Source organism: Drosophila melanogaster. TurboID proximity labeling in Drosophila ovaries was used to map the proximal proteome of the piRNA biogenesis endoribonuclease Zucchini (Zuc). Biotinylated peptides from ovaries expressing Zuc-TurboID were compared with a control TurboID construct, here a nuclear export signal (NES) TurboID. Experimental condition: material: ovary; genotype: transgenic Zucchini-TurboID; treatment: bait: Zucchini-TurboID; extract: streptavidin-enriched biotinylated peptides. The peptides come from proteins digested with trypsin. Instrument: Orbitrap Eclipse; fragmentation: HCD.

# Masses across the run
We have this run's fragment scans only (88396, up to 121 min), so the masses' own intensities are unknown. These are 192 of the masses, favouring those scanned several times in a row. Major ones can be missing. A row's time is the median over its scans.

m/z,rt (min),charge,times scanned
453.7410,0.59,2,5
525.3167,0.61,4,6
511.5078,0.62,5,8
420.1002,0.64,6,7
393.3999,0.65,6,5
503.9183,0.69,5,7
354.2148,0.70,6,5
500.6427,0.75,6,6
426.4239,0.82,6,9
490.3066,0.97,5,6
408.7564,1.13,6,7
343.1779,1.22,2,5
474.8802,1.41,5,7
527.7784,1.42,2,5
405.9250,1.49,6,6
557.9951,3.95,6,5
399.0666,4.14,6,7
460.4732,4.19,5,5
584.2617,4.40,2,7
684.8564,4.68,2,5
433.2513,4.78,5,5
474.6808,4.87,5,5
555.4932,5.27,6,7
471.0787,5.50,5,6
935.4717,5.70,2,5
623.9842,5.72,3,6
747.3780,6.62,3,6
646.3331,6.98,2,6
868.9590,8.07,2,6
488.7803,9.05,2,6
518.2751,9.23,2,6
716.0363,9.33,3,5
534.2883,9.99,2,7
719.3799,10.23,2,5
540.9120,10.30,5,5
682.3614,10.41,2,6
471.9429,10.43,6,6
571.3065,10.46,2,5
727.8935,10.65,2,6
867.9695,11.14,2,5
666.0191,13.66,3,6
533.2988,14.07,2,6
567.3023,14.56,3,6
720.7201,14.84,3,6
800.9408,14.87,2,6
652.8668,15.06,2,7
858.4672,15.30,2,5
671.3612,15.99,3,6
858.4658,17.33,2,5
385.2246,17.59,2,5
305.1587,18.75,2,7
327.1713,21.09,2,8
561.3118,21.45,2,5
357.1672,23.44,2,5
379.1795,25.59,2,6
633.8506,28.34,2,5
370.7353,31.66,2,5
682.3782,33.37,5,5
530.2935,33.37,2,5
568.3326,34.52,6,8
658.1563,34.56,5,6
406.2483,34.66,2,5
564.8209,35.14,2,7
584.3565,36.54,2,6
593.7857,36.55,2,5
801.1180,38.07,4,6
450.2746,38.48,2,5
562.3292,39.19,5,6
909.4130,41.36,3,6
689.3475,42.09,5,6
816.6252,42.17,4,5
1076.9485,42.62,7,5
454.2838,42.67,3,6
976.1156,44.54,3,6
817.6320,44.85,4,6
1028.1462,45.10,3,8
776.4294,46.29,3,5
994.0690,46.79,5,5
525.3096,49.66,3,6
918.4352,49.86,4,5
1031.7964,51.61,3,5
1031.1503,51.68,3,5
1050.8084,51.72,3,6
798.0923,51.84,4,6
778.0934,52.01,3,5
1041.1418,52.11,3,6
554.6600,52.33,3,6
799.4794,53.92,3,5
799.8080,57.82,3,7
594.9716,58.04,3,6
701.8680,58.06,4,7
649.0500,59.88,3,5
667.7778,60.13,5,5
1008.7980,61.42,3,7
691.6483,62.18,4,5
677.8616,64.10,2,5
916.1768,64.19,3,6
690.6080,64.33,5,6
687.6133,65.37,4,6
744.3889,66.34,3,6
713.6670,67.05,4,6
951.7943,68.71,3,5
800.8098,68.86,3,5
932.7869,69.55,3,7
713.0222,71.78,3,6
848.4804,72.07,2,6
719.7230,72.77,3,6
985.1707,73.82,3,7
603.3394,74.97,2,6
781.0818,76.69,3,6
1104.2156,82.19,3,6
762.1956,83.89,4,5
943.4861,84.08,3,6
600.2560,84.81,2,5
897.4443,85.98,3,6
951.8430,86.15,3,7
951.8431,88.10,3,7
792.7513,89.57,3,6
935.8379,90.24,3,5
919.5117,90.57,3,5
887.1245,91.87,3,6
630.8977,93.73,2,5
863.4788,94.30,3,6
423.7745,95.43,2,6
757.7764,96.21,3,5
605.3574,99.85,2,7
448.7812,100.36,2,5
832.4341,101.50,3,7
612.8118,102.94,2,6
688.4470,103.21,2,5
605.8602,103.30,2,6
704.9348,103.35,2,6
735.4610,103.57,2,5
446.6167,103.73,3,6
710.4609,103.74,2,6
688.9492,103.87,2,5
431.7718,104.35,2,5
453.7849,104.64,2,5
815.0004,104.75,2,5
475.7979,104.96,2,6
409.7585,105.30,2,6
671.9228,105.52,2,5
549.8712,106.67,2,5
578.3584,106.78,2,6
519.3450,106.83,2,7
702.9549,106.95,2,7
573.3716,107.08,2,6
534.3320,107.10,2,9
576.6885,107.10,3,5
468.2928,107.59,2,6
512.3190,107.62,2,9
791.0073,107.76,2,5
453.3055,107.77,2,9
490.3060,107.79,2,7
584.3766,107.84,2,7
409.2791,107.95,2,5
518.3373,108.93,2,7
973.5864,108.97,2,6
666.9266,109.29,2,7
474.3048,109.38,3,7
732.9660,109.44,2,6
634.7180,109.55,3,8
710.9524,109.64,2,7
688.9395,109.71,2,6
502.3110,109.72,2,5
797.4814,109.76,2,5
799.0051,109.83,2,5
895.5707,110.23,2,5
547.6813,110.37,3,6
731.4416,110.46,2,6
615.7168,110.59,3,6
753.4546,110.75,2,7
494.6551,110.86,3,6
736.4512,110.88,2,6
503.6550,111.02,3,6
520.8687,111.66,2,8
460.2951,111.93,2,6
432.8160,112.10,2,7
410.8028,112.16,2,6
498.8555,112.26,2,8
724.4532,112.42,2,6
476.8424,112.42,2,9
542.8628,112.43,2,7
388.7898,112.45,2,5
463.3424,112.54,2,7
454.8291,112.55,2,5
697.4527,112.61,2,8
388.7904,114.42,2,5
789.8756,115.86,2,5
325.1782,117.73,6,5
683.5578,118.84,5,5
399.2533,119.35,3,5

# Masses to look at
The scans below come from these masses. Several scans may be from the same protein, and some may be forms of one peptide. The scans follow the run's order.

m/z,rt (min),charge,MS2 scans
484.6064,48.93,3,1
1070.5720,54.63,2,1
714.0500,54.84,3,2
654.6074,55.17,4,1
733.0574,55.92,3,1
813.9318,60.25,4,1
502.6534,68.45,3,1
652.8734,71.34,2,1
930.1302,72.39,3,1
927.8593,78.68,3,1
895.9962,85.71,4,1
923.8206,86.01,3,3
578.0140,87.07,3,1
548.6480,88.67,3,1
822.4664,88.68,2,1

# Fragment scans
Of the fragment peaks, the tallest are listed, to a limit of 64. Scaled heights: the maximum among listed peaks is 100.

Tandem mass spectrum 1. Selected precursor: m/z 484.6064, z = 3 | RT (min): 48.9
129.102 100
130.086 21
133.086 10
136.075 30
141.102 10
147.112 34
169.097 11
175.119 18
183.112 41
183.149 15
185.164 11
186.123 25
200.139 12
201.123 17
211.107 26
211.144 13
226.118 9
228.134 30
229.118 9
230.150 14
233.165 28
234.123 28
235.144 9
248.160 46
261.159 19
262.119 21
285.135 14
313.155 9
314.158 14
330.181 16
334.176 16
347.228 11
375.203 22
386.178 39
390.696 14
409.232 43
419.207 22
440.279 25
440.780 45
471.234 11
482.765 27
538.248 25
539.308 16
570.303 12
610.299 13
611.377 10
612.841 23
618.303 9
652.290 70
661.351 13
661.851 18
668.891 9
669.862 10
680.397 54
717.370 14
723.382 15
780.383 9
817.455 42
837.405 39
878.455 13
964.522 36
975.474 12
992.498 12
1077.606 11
Suggested sequence: LNFLFHGYLVTK
How sure: secure
Alternative assignments: none close
Source protein: RE10908p (Dmel\CG8613, Q5BIA9)
Peak labels: y1-H2O 129.10 | y1-NH3 130.09 | imm Y 136.08 | y1 147.11 | a2 200.14 | b2-NH3 211.11 | b2 228.13 | y2-H2O 230.15 | y2 248.16 | int GYL 334.18 | y3 347.23 | b3 375.20 | y7++ 409.23 | int HGYL 471.23 | y8++ 482.77 | y9++ 539.31 | y10++ 612.84 | y11-NH3++ 661.35 | y11-NH3++ iso1 661.85 | y11++ 669.86 | y6 680.40 | y7 817.46 | y8 964.52 | b8-NH3 975.47 | b8 992.50 | y9 1077.61

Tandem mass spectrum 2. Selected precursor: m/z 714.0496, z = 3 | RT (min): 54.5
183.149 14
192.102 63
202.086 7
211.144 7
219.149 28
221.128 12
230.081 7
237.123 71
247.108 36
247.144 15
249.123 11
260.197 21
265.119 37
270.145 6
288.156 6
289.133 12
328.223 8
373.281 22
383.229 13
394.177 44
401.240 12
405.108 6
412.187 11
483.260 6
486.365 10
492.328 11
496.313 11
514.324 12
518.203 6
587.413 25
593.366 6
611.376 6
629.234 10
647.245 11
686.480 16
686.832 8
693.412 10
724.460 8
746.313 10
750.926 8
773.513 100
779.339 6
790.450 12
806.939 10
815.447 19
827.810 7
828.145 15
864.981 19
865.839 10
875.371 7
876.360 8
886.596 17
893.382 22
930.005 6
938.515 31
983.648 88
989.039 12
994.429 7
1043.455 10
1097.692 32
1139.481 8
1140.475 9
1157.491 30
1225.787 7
Suggested sequence: YTFVEDC[Carbamidomethyl]KNPLSVTILIK
How sure: secure
Alternative assignments: none close
Source protein: Chaperonin containing TCP1 subunit 6 (CCT6, Q9VXQ5)
Peak labels: int PL-CO 183.15 | int PL 211.14 | int FV-CO 219.15 | int TF-CO 221.13 | a2 237.12 | b2-H2O 247.11 | int FV 247.14 | int TF 249.12 | y2 260.20 | b2 265.12 | int SVT-H2O 270.15 | int SVT 288.16 | int C[Carbamidomethyl]K 289.13 | int TIL 328.22 | y3 373.28 | b3-H2O 394.18 | int LSVT 401.24 | int EDC[Carbamidomethyl] 405.11 | b3 412.19 | y4 486.37 | y9++ 492.33 | int DC[Carbamidomethyl]KN 518.20 | y5 587.41 | int PLSVTI 611.38 | y6 686.48 | y12++ 693.41 | y13++ 750.93 | y7 773.51 | y14-NH3++ 806.94 | y14++ 815.45 | y15++ 864.98 | y8 886.60 | y16-NH3++ 930.01 | y16++ 938.52 | y9 983.65 | y17++ 989.04 | b8 1043.46 | y10 1097.69 | b9-H2O 1139.48 | b9-NH3 1140.48 | b9 1157.49 | y11 1225.79

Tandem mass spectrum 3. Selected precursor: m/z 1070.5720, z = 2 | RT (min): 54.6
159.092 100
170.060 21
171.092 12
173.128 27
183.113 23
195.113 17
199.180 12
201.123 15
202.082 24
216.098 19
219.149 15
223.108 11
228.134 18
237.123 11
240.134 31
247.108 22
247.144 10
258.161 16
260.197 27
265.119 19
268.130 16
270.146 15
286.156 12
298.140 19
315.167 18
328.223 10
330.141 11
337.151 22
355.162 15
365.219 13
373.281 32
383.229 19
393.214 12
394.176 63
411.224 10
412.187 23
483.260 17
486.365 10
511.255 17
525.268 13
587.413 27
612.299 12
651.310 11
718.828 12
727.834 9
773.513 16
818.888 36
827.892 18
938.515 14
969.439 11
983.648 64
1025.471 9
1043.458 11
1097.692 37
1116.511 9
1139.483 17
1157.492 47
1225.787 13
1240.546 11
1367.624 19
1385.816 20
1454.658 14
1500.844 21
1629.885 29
The same neutral mass as scan 2, in a different charge state and at about the same time. The peaks in common include scan 2's y3, y4, y5, y7, y9, y10, y11 and y16++.
Suggested sequence: YTFVEDC[Carbamidomethyl]KNPLSVTILIK
How sure: secure
Alternative assignments: none close
Source protein: Chaperonin containing TCP1 subunit 6 (CCT6, Q9VXQ5)
Peak labels: int LS-CO 173.13 | int LS-H2O 183.11 | int LS 201.12 | int FV-CO 219.15 | a2 237.12 | b2-H2O 247.11 | int FV 247.14 | y2 260.20 | b2 265.12 | int TIL 328.22 | y3 373.28 | b3-H2O 394.18 | b3 412.19 | a4 483.26 | y4 486.37 | b4 511.26 | y5 587.41 | b12-H2O++ 718.83 | b12++ 727.83 | y7 773.51 | b14-H2O++ 818.89 | b14++ 827.89 | y16++ 938.52 | y9 983.65 | b8 1043.46 | y10 1097.69 | b9-H2O 1139.48 | b9 1157.49 | y11 1225.79 | b11 1367.62 | y12 1385.82 | b12 1454.66 | y13 1500.84 | y14 1629.89

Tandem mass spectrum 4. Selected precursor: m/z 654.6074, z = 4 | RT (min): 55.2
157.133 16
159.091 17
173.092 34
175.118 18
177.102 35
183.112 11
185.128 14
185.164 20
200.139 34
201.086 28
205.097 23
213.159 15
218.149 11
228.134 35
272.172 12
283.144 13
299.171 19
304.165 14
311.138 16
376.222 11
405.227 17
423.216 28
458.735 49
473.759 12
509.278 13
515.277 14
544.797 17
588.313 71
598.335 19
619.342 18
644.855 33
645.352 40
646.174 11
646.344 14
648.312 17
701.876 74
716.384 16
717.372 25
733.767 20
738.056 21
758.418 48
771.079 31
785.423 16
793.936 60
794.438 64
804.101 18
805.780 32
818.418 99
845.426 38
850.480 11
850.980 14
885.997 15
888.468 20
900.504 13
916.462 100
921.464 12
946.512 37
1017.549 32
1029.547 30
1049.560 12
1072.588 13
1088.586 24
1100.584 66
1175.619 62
Suggested sequence: AEFARAAQALAINISAAKGLQDVMR
How sure: secure
Alternative assignments: none close
Source protein: Chaperonin containing TCP1 subunit 6 (CCT6, Q9VXQ5)
Peak labels: int AL-CO 157.13 | a2 173.09 | y1 175.12 | int AL 185.13 | int AK 200.14 | b2 201.09 | int IN 228.13 | int AIN 299.17 | y3 405.23 | b8++ 423.22 | b9++ 458.74 | y8++ 473.76 | y9++ 509.28 | b10++ 515.28 | y10++ 544.80 | y11++ 588.31 | b12-H2O++ 598.34 | y12++ 644.86 | y12++ iso1 645.35 | y5 648.31 | y13++ 701.88 | b7 717.37 | y14++ 758.42 | y15-NH3++ 785.42 | y15++ 793.94 | y15++ iso1 794.44 | y23+++ 805.78 | y7 818.42 | b8 845.43 | y16++ 850.48 | y16++ iso1 850.98 | y17++ 886.00 | a9 888.47 | b9 916.46 | y8 946.51 | y9 1017.55 | b10 1029.55 | a11 1072.59 | y10 1088.59 | b11 1100.58 | y11 1175.62

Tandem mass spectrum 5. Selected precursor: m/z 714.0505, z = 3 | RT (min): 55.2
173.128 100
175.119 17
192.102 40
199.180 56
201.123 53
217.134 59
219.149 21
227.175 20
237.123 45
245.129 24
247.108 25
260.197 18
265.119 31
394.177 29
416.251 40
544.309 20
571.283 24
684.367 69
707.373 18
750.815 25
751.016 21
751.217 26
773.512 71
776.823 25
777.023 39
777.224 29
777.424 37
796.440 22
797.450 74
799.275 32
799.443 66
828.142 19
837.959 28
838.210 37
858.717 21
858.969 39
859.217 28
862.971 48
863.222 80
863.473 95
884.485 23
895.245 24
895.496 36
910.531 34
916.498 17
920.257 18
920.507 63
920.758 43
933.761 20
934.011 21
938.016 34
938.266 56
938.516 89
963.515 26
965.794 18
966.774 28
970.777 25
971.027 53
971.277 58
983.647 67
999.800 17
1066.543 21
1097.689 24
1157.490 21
The same neutral mass as scan 3, in a different charge state. Recurring here: scan 3's b2, b9, y2, y7, y9, y10 and y16++.
Suggested sequence: YTFVEDC[Carbamidomethyl]KNPLSVTILIK
How sure: probable
Alternative assignments: none close
Source protein: Chaperonin containing TCP1 subunit 6 (CCT6, Q9VXQ5)
Peak labels: a2 237.12 | b2-H2O 247.11 | y2 260.20 | b2 265.12 | b3-H2O 394.18 | y7 773.51 | y16++ 938.52 | y9 983.65 | y10 1097.69 | b9 1157.49

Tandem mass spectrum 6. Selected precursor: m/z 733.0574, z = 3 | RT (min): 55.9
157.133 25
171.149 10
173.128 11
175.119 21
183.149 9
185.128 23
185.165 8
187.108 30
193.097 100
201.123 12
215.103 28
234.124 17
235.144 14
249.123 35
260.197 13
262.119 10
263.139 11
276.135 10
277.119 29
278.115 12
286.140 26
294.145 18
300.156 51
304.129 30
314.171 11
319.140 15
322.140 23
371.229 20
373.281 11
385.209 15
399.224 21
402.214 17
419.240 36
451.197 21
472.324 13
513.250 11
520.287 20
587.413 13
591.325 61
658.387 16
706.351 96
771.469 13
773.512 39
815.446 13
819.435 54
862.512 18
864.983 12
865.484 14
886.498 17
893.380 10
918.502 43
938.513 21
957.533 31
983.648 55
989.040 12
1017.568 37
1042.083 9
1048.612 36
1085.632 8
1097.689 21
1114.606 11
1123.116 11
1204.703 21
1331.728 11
Against scan 5, this peptide measures about 57.02 Da heavier. Shared peaks include that scan's y2, y7, y9, y10 and y16++. Moved by the same mass: that scan's b2 to 322.14.
Suggested sequence: [Carbamidomethyl]-YTFVEDC[Carbamidomethyl]KNPLSVTILIK
How sure: favoured
Alternative assignments: none close
Source protein: Chaperonin containing TCP1 subunit 6 (CCT6, Q9VXQ5), if the peptide is right
Peak labels: a1 193.10 | y2 260.20 | a2 294.15 | b2-H2O 304.13 | b2 322.14 | y3 373.28 | b3-H2O 451.20 | y5 587.41 | y7 773.51 | y14++ 815.45 | y15++ 864.98 | y15++ iso1 865.48 | y16++ 938.51 | y9 983.65 | y17++ 989.04 | y10 1097.69

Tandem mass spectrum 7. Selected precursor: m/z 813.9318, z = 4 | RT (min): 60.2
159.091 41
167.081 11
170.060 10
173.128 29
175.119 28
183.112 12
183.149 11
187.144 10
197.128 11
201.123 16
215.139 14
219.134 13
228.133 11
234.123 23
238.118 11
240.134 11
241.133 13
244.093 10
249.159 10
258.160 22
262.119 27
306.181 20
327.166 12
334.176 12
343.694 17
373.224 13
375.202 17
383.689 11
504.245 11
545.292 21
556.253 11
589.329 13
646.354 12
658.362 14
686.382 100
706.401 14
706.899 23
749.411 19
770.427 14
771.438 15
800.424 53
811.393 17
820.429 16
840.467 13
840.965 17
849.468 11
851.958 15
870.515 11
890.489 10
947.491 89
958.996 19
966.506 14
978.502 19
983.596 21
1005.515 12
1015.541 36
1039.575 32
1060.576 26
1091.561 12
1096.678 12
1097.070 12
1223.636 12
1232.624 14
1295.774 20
Suggested sequence: NFIEKPQEFVSNKINAGIYIFNPSVLDR
How sure: probable
Alternative assignments: none close
Source protein: Mannose-1-phosphate guanylyltransferase catalytic subunit beta (Gmppb, Q7JZB4)
Peak labels: y1 175.12 | int IN 228.13 | a2 234.12 | b2 262.12 | int FVS 334.18 | y6++ 343.69 | b3 375.20 | b4 504.25 | y5 589.33 | y6 686.38 | y7 800.42 | y8 947.49 | b17++ 959.00 | b18++ 1015.54 | y9 1060.58 | b19++ 1097.07 | y10 1223.64 | b10 1232.62

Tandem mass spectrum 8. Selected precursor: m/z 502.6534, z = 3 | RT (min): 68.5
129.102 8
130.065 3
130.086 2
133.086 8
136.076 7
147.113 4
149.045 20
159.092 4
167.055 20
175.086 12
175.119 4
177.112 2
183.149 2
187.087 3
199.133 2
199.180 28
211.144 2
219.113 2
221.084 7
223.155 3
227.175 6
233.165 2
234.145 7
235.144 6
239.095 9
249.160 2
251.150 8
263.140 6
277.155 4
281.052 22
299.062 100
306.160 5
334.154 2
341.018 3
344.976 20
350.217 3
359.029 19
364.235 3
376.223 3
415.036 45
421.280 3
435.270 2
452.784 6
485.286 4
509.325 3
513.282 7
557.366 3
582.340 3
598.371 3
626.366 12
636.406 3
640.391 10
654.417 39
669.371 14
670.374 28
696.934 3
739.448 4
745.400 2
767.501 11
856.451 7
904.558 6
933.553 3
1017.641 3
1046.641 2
Suggested sequence: LLYVLHLPPLLSK
How sure: secure
Alternative assignments: none close
Source protein: GH16847p (Tbc1d8-9, Q9VP46)
Peak labels: y1-H2O 129.10 | y1-NH3 130.09 | imm Y 136.08 | y1 147.11 | a2 199.18 | b2 227.18 | y2 234.15 | int VLH 350.22 | int LHL 364.24 | int LYV 376.22 | int LPPL 421.28 | y8++ 452.78 | y9++ 509.33 | int YVLH 513.28 | y5 557.37 | y6-H2O 636.41 | y11++ 640.39 | y6 654.42 | y12++ 696.93 | b6 739.45 | y7 767.50 | y8 904.56 | y9 1017.64 | b9 1046.64

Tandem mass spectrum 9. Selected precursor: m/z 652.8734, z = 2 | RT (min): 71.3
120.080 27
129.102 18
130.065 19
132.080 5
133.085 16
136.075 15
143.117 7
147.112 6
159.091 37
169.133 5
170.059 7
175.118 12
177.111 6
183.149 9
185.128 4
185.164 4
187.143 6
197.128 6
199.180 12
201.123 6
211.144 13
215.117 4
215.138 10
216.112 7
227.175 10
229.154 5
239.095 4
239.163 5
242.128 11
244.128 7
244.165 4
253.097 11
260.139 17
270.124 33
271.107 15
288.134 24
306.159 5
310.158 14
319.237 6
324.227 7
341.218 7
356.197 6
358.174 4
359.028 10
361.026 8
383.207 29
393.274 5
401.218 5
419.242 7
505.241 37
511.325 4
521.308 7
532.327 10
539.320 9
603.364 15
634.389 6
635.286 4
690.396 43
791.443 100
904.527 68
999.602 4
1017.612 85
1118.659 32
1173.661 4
Suggested sequence: WTLLTSALLMR
How sure: secure
Alternative assignments: none close
Source protein: Geranylgeranyl transferase type-2 subunit alpha (RabGGTa, Q9VN77)
Peak labels: imm W 159.09 | y1 175.12 | int AL 185.13 | int TL-CO 187.14 | int TL-H2O 197.13 | int LL-CO 199.18 | int TL 215.14 | int LL 227.18 | a2 260.14 | b2-H2O 270.12 | b2 288.13 | y2 306.16 | b3-H2O 383.21 | b3 401.22 | y3 419.24 | y4 532.33 | y5 603.36 | y6 690.40 | y7 791.44 | y8 904.53 | y9 1017.61 | y10 1118.66

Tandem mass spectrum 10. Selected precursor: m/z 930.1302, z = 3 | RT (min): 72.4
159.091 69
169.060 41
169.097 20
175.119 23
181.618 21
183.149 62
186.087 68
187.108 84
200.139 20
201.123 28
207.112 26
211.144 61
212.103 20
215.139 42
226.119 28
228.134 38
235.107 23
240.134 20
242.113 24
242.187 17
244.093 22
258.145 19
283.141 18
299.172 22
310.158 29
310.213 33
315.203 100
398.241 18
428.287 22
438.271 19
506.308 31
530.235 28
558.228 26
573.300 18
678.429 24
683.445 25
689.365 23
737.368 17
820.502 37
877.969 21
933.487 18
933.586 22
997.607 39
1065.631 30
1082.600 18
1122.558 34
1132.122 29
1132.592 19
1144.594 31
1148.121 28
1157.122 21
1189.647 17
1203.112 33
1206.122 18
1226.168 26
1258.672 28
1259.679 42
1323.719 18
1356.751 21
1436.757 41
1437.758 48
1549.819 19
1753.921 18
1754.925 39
Suggested sequence: ANEGWQYSVGFINEEMIAAHLLPAK
How sure: probable
Alternative assignments: none close
Source protein: NADH-cytochrome b5 reductase (Dmel\CG5946, Q4LDP7)
Peak labels: imm W 159.09 | b2-NH3 169.06 | b2 186.09 | y2-H2O 200.14 | y2-NH3 201.12 | y3 315.20 | y4 428.29 | a5 530.24 | b5 558.23 | y6 678.43 | y8 820.50 | y9 933.59 | y13 1436.76 | y13 iso1 1437.76 | y16 1753.92

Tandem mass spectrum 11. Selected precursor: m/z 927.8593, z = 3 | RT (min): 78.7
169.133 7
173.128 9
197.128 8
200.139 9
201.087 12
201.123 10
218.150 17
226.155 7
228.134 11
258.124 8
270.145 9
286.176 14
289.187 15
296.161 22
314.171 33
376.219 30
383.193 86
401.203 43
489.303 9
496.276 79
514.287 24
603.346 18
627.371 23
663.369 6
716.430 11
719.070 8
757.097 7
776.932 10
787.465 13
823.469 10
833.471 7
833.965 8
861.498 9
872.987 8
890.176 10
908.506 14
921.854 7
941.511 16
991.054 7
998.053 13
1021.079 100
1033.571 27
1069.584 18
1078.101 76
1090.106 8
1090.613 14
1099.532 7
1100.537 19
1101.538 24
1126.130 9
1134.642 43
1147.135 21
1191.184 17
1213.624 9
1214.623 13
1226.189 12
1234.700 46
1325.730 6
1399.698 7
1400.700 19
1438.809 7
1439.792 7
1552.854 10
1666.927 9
Suggested sequence: [Acetyl]-ASISLLNPKAEFARAAQALAINISAAK
How sure: secure
Alternative assignments: none close
Source protein: Chaperonin containing TCP1 subunit 6 (CCT6, Q9VXQ5)
Peak labels: y2-H2O 200.14 | b2 201.09 | y2-NH3 201.12 | y2 218.15 | int PK 226.16 | int LN 228.13 | a3 286.18 | y3 289.19 | b3-H2O 296.16 | b3 314.17 | y4 376.22 | b4-H2O 383.19 | b4 401.20 | y5 489.30 | b5-H2O 496.28 | b5 514.29 | y6 603.35 | b6 627.37 | y7 716.43 | y8 787.47 | y24+++ 823.47 | y17++ 872.99 | y26+++ 890.18 | y18++ 908.51 | prec-H2O+++ 921.85 | b18++ 941.51 | b19++ 998.05 | y20++ 1021.08 | b20++ 1033.57 | y21-NH3++ 1069.58 | y21++ 1078.10 | b21++ 1090.11 | b21++ iso1 1090.61 | y22-NH3++ 1126.13 | y22++ 1134.64 | b22++ 1147.14 | y23++ 1191.18 | y24-NH3++ 1226.19 | y24++ 1234.70

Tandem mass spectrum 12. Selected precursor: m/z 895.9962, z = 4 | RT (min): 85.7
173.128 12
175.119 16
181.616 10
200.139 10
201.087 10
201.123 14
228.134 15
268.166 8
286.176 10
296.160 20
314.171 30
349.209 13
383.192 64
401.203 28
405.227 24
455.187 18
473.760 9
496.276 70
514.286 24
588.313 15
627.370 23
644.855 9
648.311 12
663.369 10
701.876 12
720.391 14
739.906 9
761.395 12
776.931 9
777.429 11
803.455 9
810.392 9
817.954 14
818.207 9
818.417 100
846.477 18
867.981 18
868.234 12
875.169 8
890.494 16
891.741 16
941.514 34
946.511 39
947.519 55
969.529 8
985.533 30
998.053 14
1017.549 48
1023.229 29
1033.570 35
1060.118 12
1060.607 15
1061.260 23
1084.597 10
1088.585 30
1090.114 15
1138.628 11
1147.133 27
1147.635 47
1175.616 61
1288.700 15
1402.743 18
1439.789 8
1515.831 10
Compared with scan 11, the neutral mass is about 799.40 Da heavier. Shared peaks include scan 11's b4, b5, b6, b18++, b19++, b20++, b21++ and b22++. Shifted by that mass: scan 11's y2 to 1017.55 (y9 here), y3 to 1088.59 (y10 here), y4 to 1175.62 (y11 here), y5 to 1288.70 (y12 here), y6 to 1402.74 (y13 here).
Suggested sequence: [Acetyl]-ASISLLNPKAEFARAAQALAINISAAKGLQDVMR
How sure: secure
Alternative assignments: none close
Source protein: Chaperonin containing TCP1 subunit 6 (CCT6, Q9VXQ5)
Peak labels: int SI-CO 173.13 | y1 175.12 | int KA 200.14 | b2 201.09 | int SI 201.12 | int LN 228.13 | a3 286.18 | b3-H2O 296.16 | b3 314.17 | b4-H2O 383.19 | b4 401.20 | y3 405.23 | y8++ 473.76 | b5-H2O 496.28 | b5 514.29 | y11++ 588.31 | b6 627.37 | y12++ 644.86 | y5 648.31 | y13++ 701.88 | y6 761.40 | y7 818.42 | prec-NH3++++ 891.74 | b18++ 941.51 | y8 946.51 | y27+++ 947.52 | b19++ 998.05 | y9 1017.55 | y29+++ 1023.23 | b20++ 1033.57 | y10 1088.59 | b21++ 1090.11 | b22-NH3++ 1138.63 | b22++ 1147.13 | b22++ iso1 1147.64 | y11 1175.62 | y12 1288.70 | y13 1402.74 | y14 1515.83

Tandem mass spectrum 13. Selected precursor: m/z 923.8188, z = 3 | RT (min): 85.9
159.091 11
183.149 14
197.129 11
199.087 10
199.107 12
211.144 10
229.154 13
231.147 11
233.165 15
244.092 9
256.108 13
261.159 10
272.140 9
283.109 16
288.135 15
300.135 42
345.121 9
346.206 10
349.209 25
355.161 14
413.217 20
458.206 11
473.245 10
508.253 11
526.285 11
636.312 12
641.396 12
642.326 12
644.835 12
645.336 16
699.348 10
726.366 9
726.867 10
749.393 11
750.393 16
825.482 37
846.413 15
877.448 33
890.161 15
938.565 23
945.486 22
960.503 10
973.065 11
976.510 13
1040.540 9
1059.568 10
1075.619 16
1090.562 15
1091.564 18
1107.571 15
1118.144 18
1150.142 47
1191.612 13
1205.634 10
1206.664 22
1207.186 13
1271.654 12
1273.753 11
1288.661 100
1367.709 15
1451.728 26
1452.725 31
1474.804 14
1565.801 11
Suggested sequence: FLPSC[Carbamidomethyl]ILAGFVIYPTNVQIQFGER
How sure: probable
Alternative assignments: none close
Source protein: 2',5'-phosphodiesterase 12 (CG31759-RC, B5RJE2)
Peak labels: a2 233.17 | b2 261.16 | int PSC[Carbamidomethyl] 345.12 | int LPSC[Carbamidomethyl] 458.21 | y4 508.25 | y5 636.31 | int PSC[Carbamidomethyl]ILA 642.33 | y11++ 644.84 | y11++ iso1 645.34 | y12++ 726.37 | y12++ iso1 726.87 | y6 749.39 | y7 877.45 | y8 976.51 | y9 1090.56 | y9 iso1 1091.56 | y10 1191.61 | b11 1205.63 | y11 1288.66 | y12 1451.73 | y12 iso1 1452.73

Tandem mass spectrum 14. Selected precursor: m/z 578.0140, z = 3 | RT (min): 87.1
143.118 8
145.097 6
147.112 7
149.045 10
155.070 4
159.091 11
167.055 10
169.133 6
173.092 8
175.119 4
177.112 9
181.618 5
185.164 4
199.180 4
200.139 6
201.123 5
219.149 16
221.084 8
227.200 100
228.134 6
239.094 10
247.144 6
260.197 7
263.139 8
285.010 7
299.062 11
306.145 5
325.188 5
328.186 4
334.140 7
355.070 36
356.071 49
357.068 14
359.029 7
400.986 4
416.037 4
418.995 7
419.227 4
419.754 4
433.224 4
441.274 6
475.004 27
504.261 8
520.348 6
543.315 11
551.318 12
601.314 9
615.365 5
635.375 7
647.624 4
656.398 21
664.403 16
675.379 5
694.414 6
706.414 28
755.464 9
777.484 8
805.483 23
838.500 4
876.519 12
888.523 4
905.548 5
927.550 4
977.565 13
Suggested sequence: SKDVLLVTAVADFILK
How sure: secure
Alternative assignments: none close
Source protein: Nuclear pore complex protein Nup75 (Nup75, A1YK02)
Peak labels: y1 147.11 | y2 260.20 | int DVL 328.19 | int ADF 334.14 | b8-H2O++ 419.75 | int DVLL 441.27 | y4 520.35 | b5 543.32 | y5 635.38 | b6 656.40 | y6 706.41 | b7 755.46 | y7 805.48 | b8-H2O 838.50 | y8 876.52 | b9 927.55 | y9 977.57
Probably mixed in: FVWAPVQQLLAAYVK, charge 3, m/z 578.33; its peaks: b2 247.14 | b3 433.22 | b4 504.26 | y5 551.32 | b5 601.31 | y6 664.40 | y7 777.48 | y8 905.55

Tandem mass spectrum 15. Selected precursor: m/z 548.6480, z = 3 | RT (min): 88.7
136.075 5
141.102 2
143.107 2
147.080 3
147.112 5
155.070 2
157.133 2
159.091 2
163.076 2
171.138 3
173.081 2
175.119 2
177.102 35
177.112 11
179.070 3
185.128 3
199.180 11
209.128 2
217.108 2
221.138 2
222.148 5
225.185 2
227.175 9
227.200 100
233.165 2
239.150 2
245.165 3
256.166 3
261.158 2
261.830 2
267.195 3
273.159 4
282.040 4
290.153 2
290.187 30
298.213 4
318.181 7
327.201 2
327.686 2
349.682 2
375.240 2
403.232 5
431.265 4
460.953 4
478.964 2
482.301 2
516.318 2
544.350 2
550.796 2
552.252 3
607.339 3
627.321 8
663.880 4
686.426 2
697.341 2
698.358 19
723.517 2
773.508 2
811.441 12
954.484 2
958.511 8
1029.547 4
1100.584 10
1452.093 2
Suggested sequence: [Carbamidomethyl]-FLLIAAFLASHNAAK
How sure: favoured
Alternative assignments: none close
Source protein: Origin recognition complex subunit 5 (Orc5, Q24169), if the peptide is right
Peak labels: y1 147.11 | int IA-CO 157.13 | a1 177.10 | int IA 185.13 | int LL-CO 199.18 | int LL 227.18 | int FL-CO 233.17 | int IAA 256.17 | int FL 261.16 | a2 290.19 | int LIA 298.21 | b2 318.18 | y7++ 349.68 | y4 403.23 | b3 431.27 | b4 544.35 | y11++ 550.80 | y12++ 607.34 | y6 627.32 | y13++ 663.88 | b6 686.43 | y7 698.36 | y8 811.44 | y9 958.51 | y10 1029.55 | y11 1100.58

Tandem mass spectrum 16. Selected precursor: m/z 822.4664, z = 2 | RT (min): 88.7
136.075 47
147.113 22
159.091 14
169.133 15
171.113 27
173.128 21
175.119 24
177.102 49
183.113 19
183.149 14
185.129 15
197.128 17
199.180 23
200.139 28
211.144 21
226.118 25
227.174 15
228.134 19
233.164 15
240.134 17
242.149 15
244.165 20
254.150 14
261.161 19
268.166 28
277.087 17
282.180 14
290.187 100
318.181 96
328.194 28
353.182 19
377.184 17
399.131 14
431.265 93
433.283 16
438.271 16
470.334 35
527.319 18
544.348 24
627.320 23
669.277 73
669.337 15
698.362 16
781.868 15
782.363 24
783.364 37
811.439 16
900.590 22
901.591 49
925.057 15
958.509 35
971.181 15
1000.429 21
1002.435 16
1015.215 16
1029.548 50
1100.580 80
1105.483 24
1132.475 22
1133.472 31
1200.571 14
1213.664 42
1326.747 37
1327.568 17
Suggested sequence: [Carbamidomethyl]-FLLIAAFLASHNAAK
How sure: uncertain
Alternative assignments: none close
Source protein: Origin recognition complex subunit 5 (Orc5, Q24169), if the peptide is right
Peak labels: y1 147.11 | a1 177.10 | y2-H2O 200.14 | a2 290.19 | b2 318.18 | b3 431.27 | b4 544.35 | y6 627.32 | y7 698.36 | y8 811.44 | y9 958.51 | y10 1029.55 | y11 1100.58 | y12 1213.66 | y13 1326.75

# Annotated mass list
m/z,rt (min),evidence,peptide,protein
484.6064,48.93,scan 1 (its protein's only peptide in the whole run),LNFLFHGYLVTK,RE10908p (Q5BIA9) (rests on one peptide)
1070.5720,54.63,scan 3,YTFVEDC[Carbamidomethyl]KNPLSVTILIK,CCT6
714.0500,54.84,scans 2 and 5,YTFVEDC[Carbamidomethyl]KNPLSVTILIK,CCT6
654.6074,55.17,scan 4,AEFARAAQALAINISAAKGLQDVMR,CCT6
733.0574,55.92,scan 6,[Carbamidomethyl]-YTFVEDC[Carbamidomethyl]KNPLSVTILIK (uncertain),"CCT6, if the peptide is right"
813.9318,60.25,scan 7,NFIEKPQEFVSNKINAGIYIFNPSVLDR,Gmppb
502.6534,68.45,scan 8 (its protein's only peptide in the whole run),LLYVLHLPPLLSK,Tbc1d8-9 (rests on one peptide)
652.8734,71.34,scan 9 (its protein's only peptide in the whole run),WTLLTSALLMR,RabGGTa (rests on one peptide)
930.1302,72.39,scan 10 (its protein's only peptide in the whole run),ANEGWQYSVGFINEEMIAAHLLPAK,NADH-cytochrome b5 reductase (Q4LDP7) (rests on one peptide)
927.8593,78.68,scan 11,[Acetyl]-ASISLLNPKAEFARAAQALAINISAAK,CCT6
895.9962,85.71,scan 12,[Acetyl]-ASISLLNPKAEFARAAQALAINISAAKGLQDVMR,CCT6
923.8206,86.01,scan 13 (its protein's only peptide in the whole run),FLPSC[Carbamidomethyl]ILAGFVIYPTNVQIQFGER,"2',5'-phosphodiesterase 12 (B5RJE2) (rests on one peptide)"
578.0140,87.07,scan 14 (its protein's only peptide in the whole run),SKDVLLVTAVADFILK,Nup75 (rests on one peptide)
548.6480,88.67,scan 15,[Carbamidomethyl]-FLLIAAFLASHNAAK (uncertain),"Orc5, if the peptide is right"
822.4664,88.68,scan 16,[Carbamidomethyl]-FLLIAAFLASHNAAK (uncertain),"Orc5, if the peptide is right"

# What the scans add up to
- Scans 2, 3, 4, 5, 11 and 12: 4 peptides of Chaperonin containing TCP1 subunit 6 (CCT6, Q9VXQ5). These scans cover residues 2-35 and 362-379 of its 533 residues. Scan 6 may belong here too.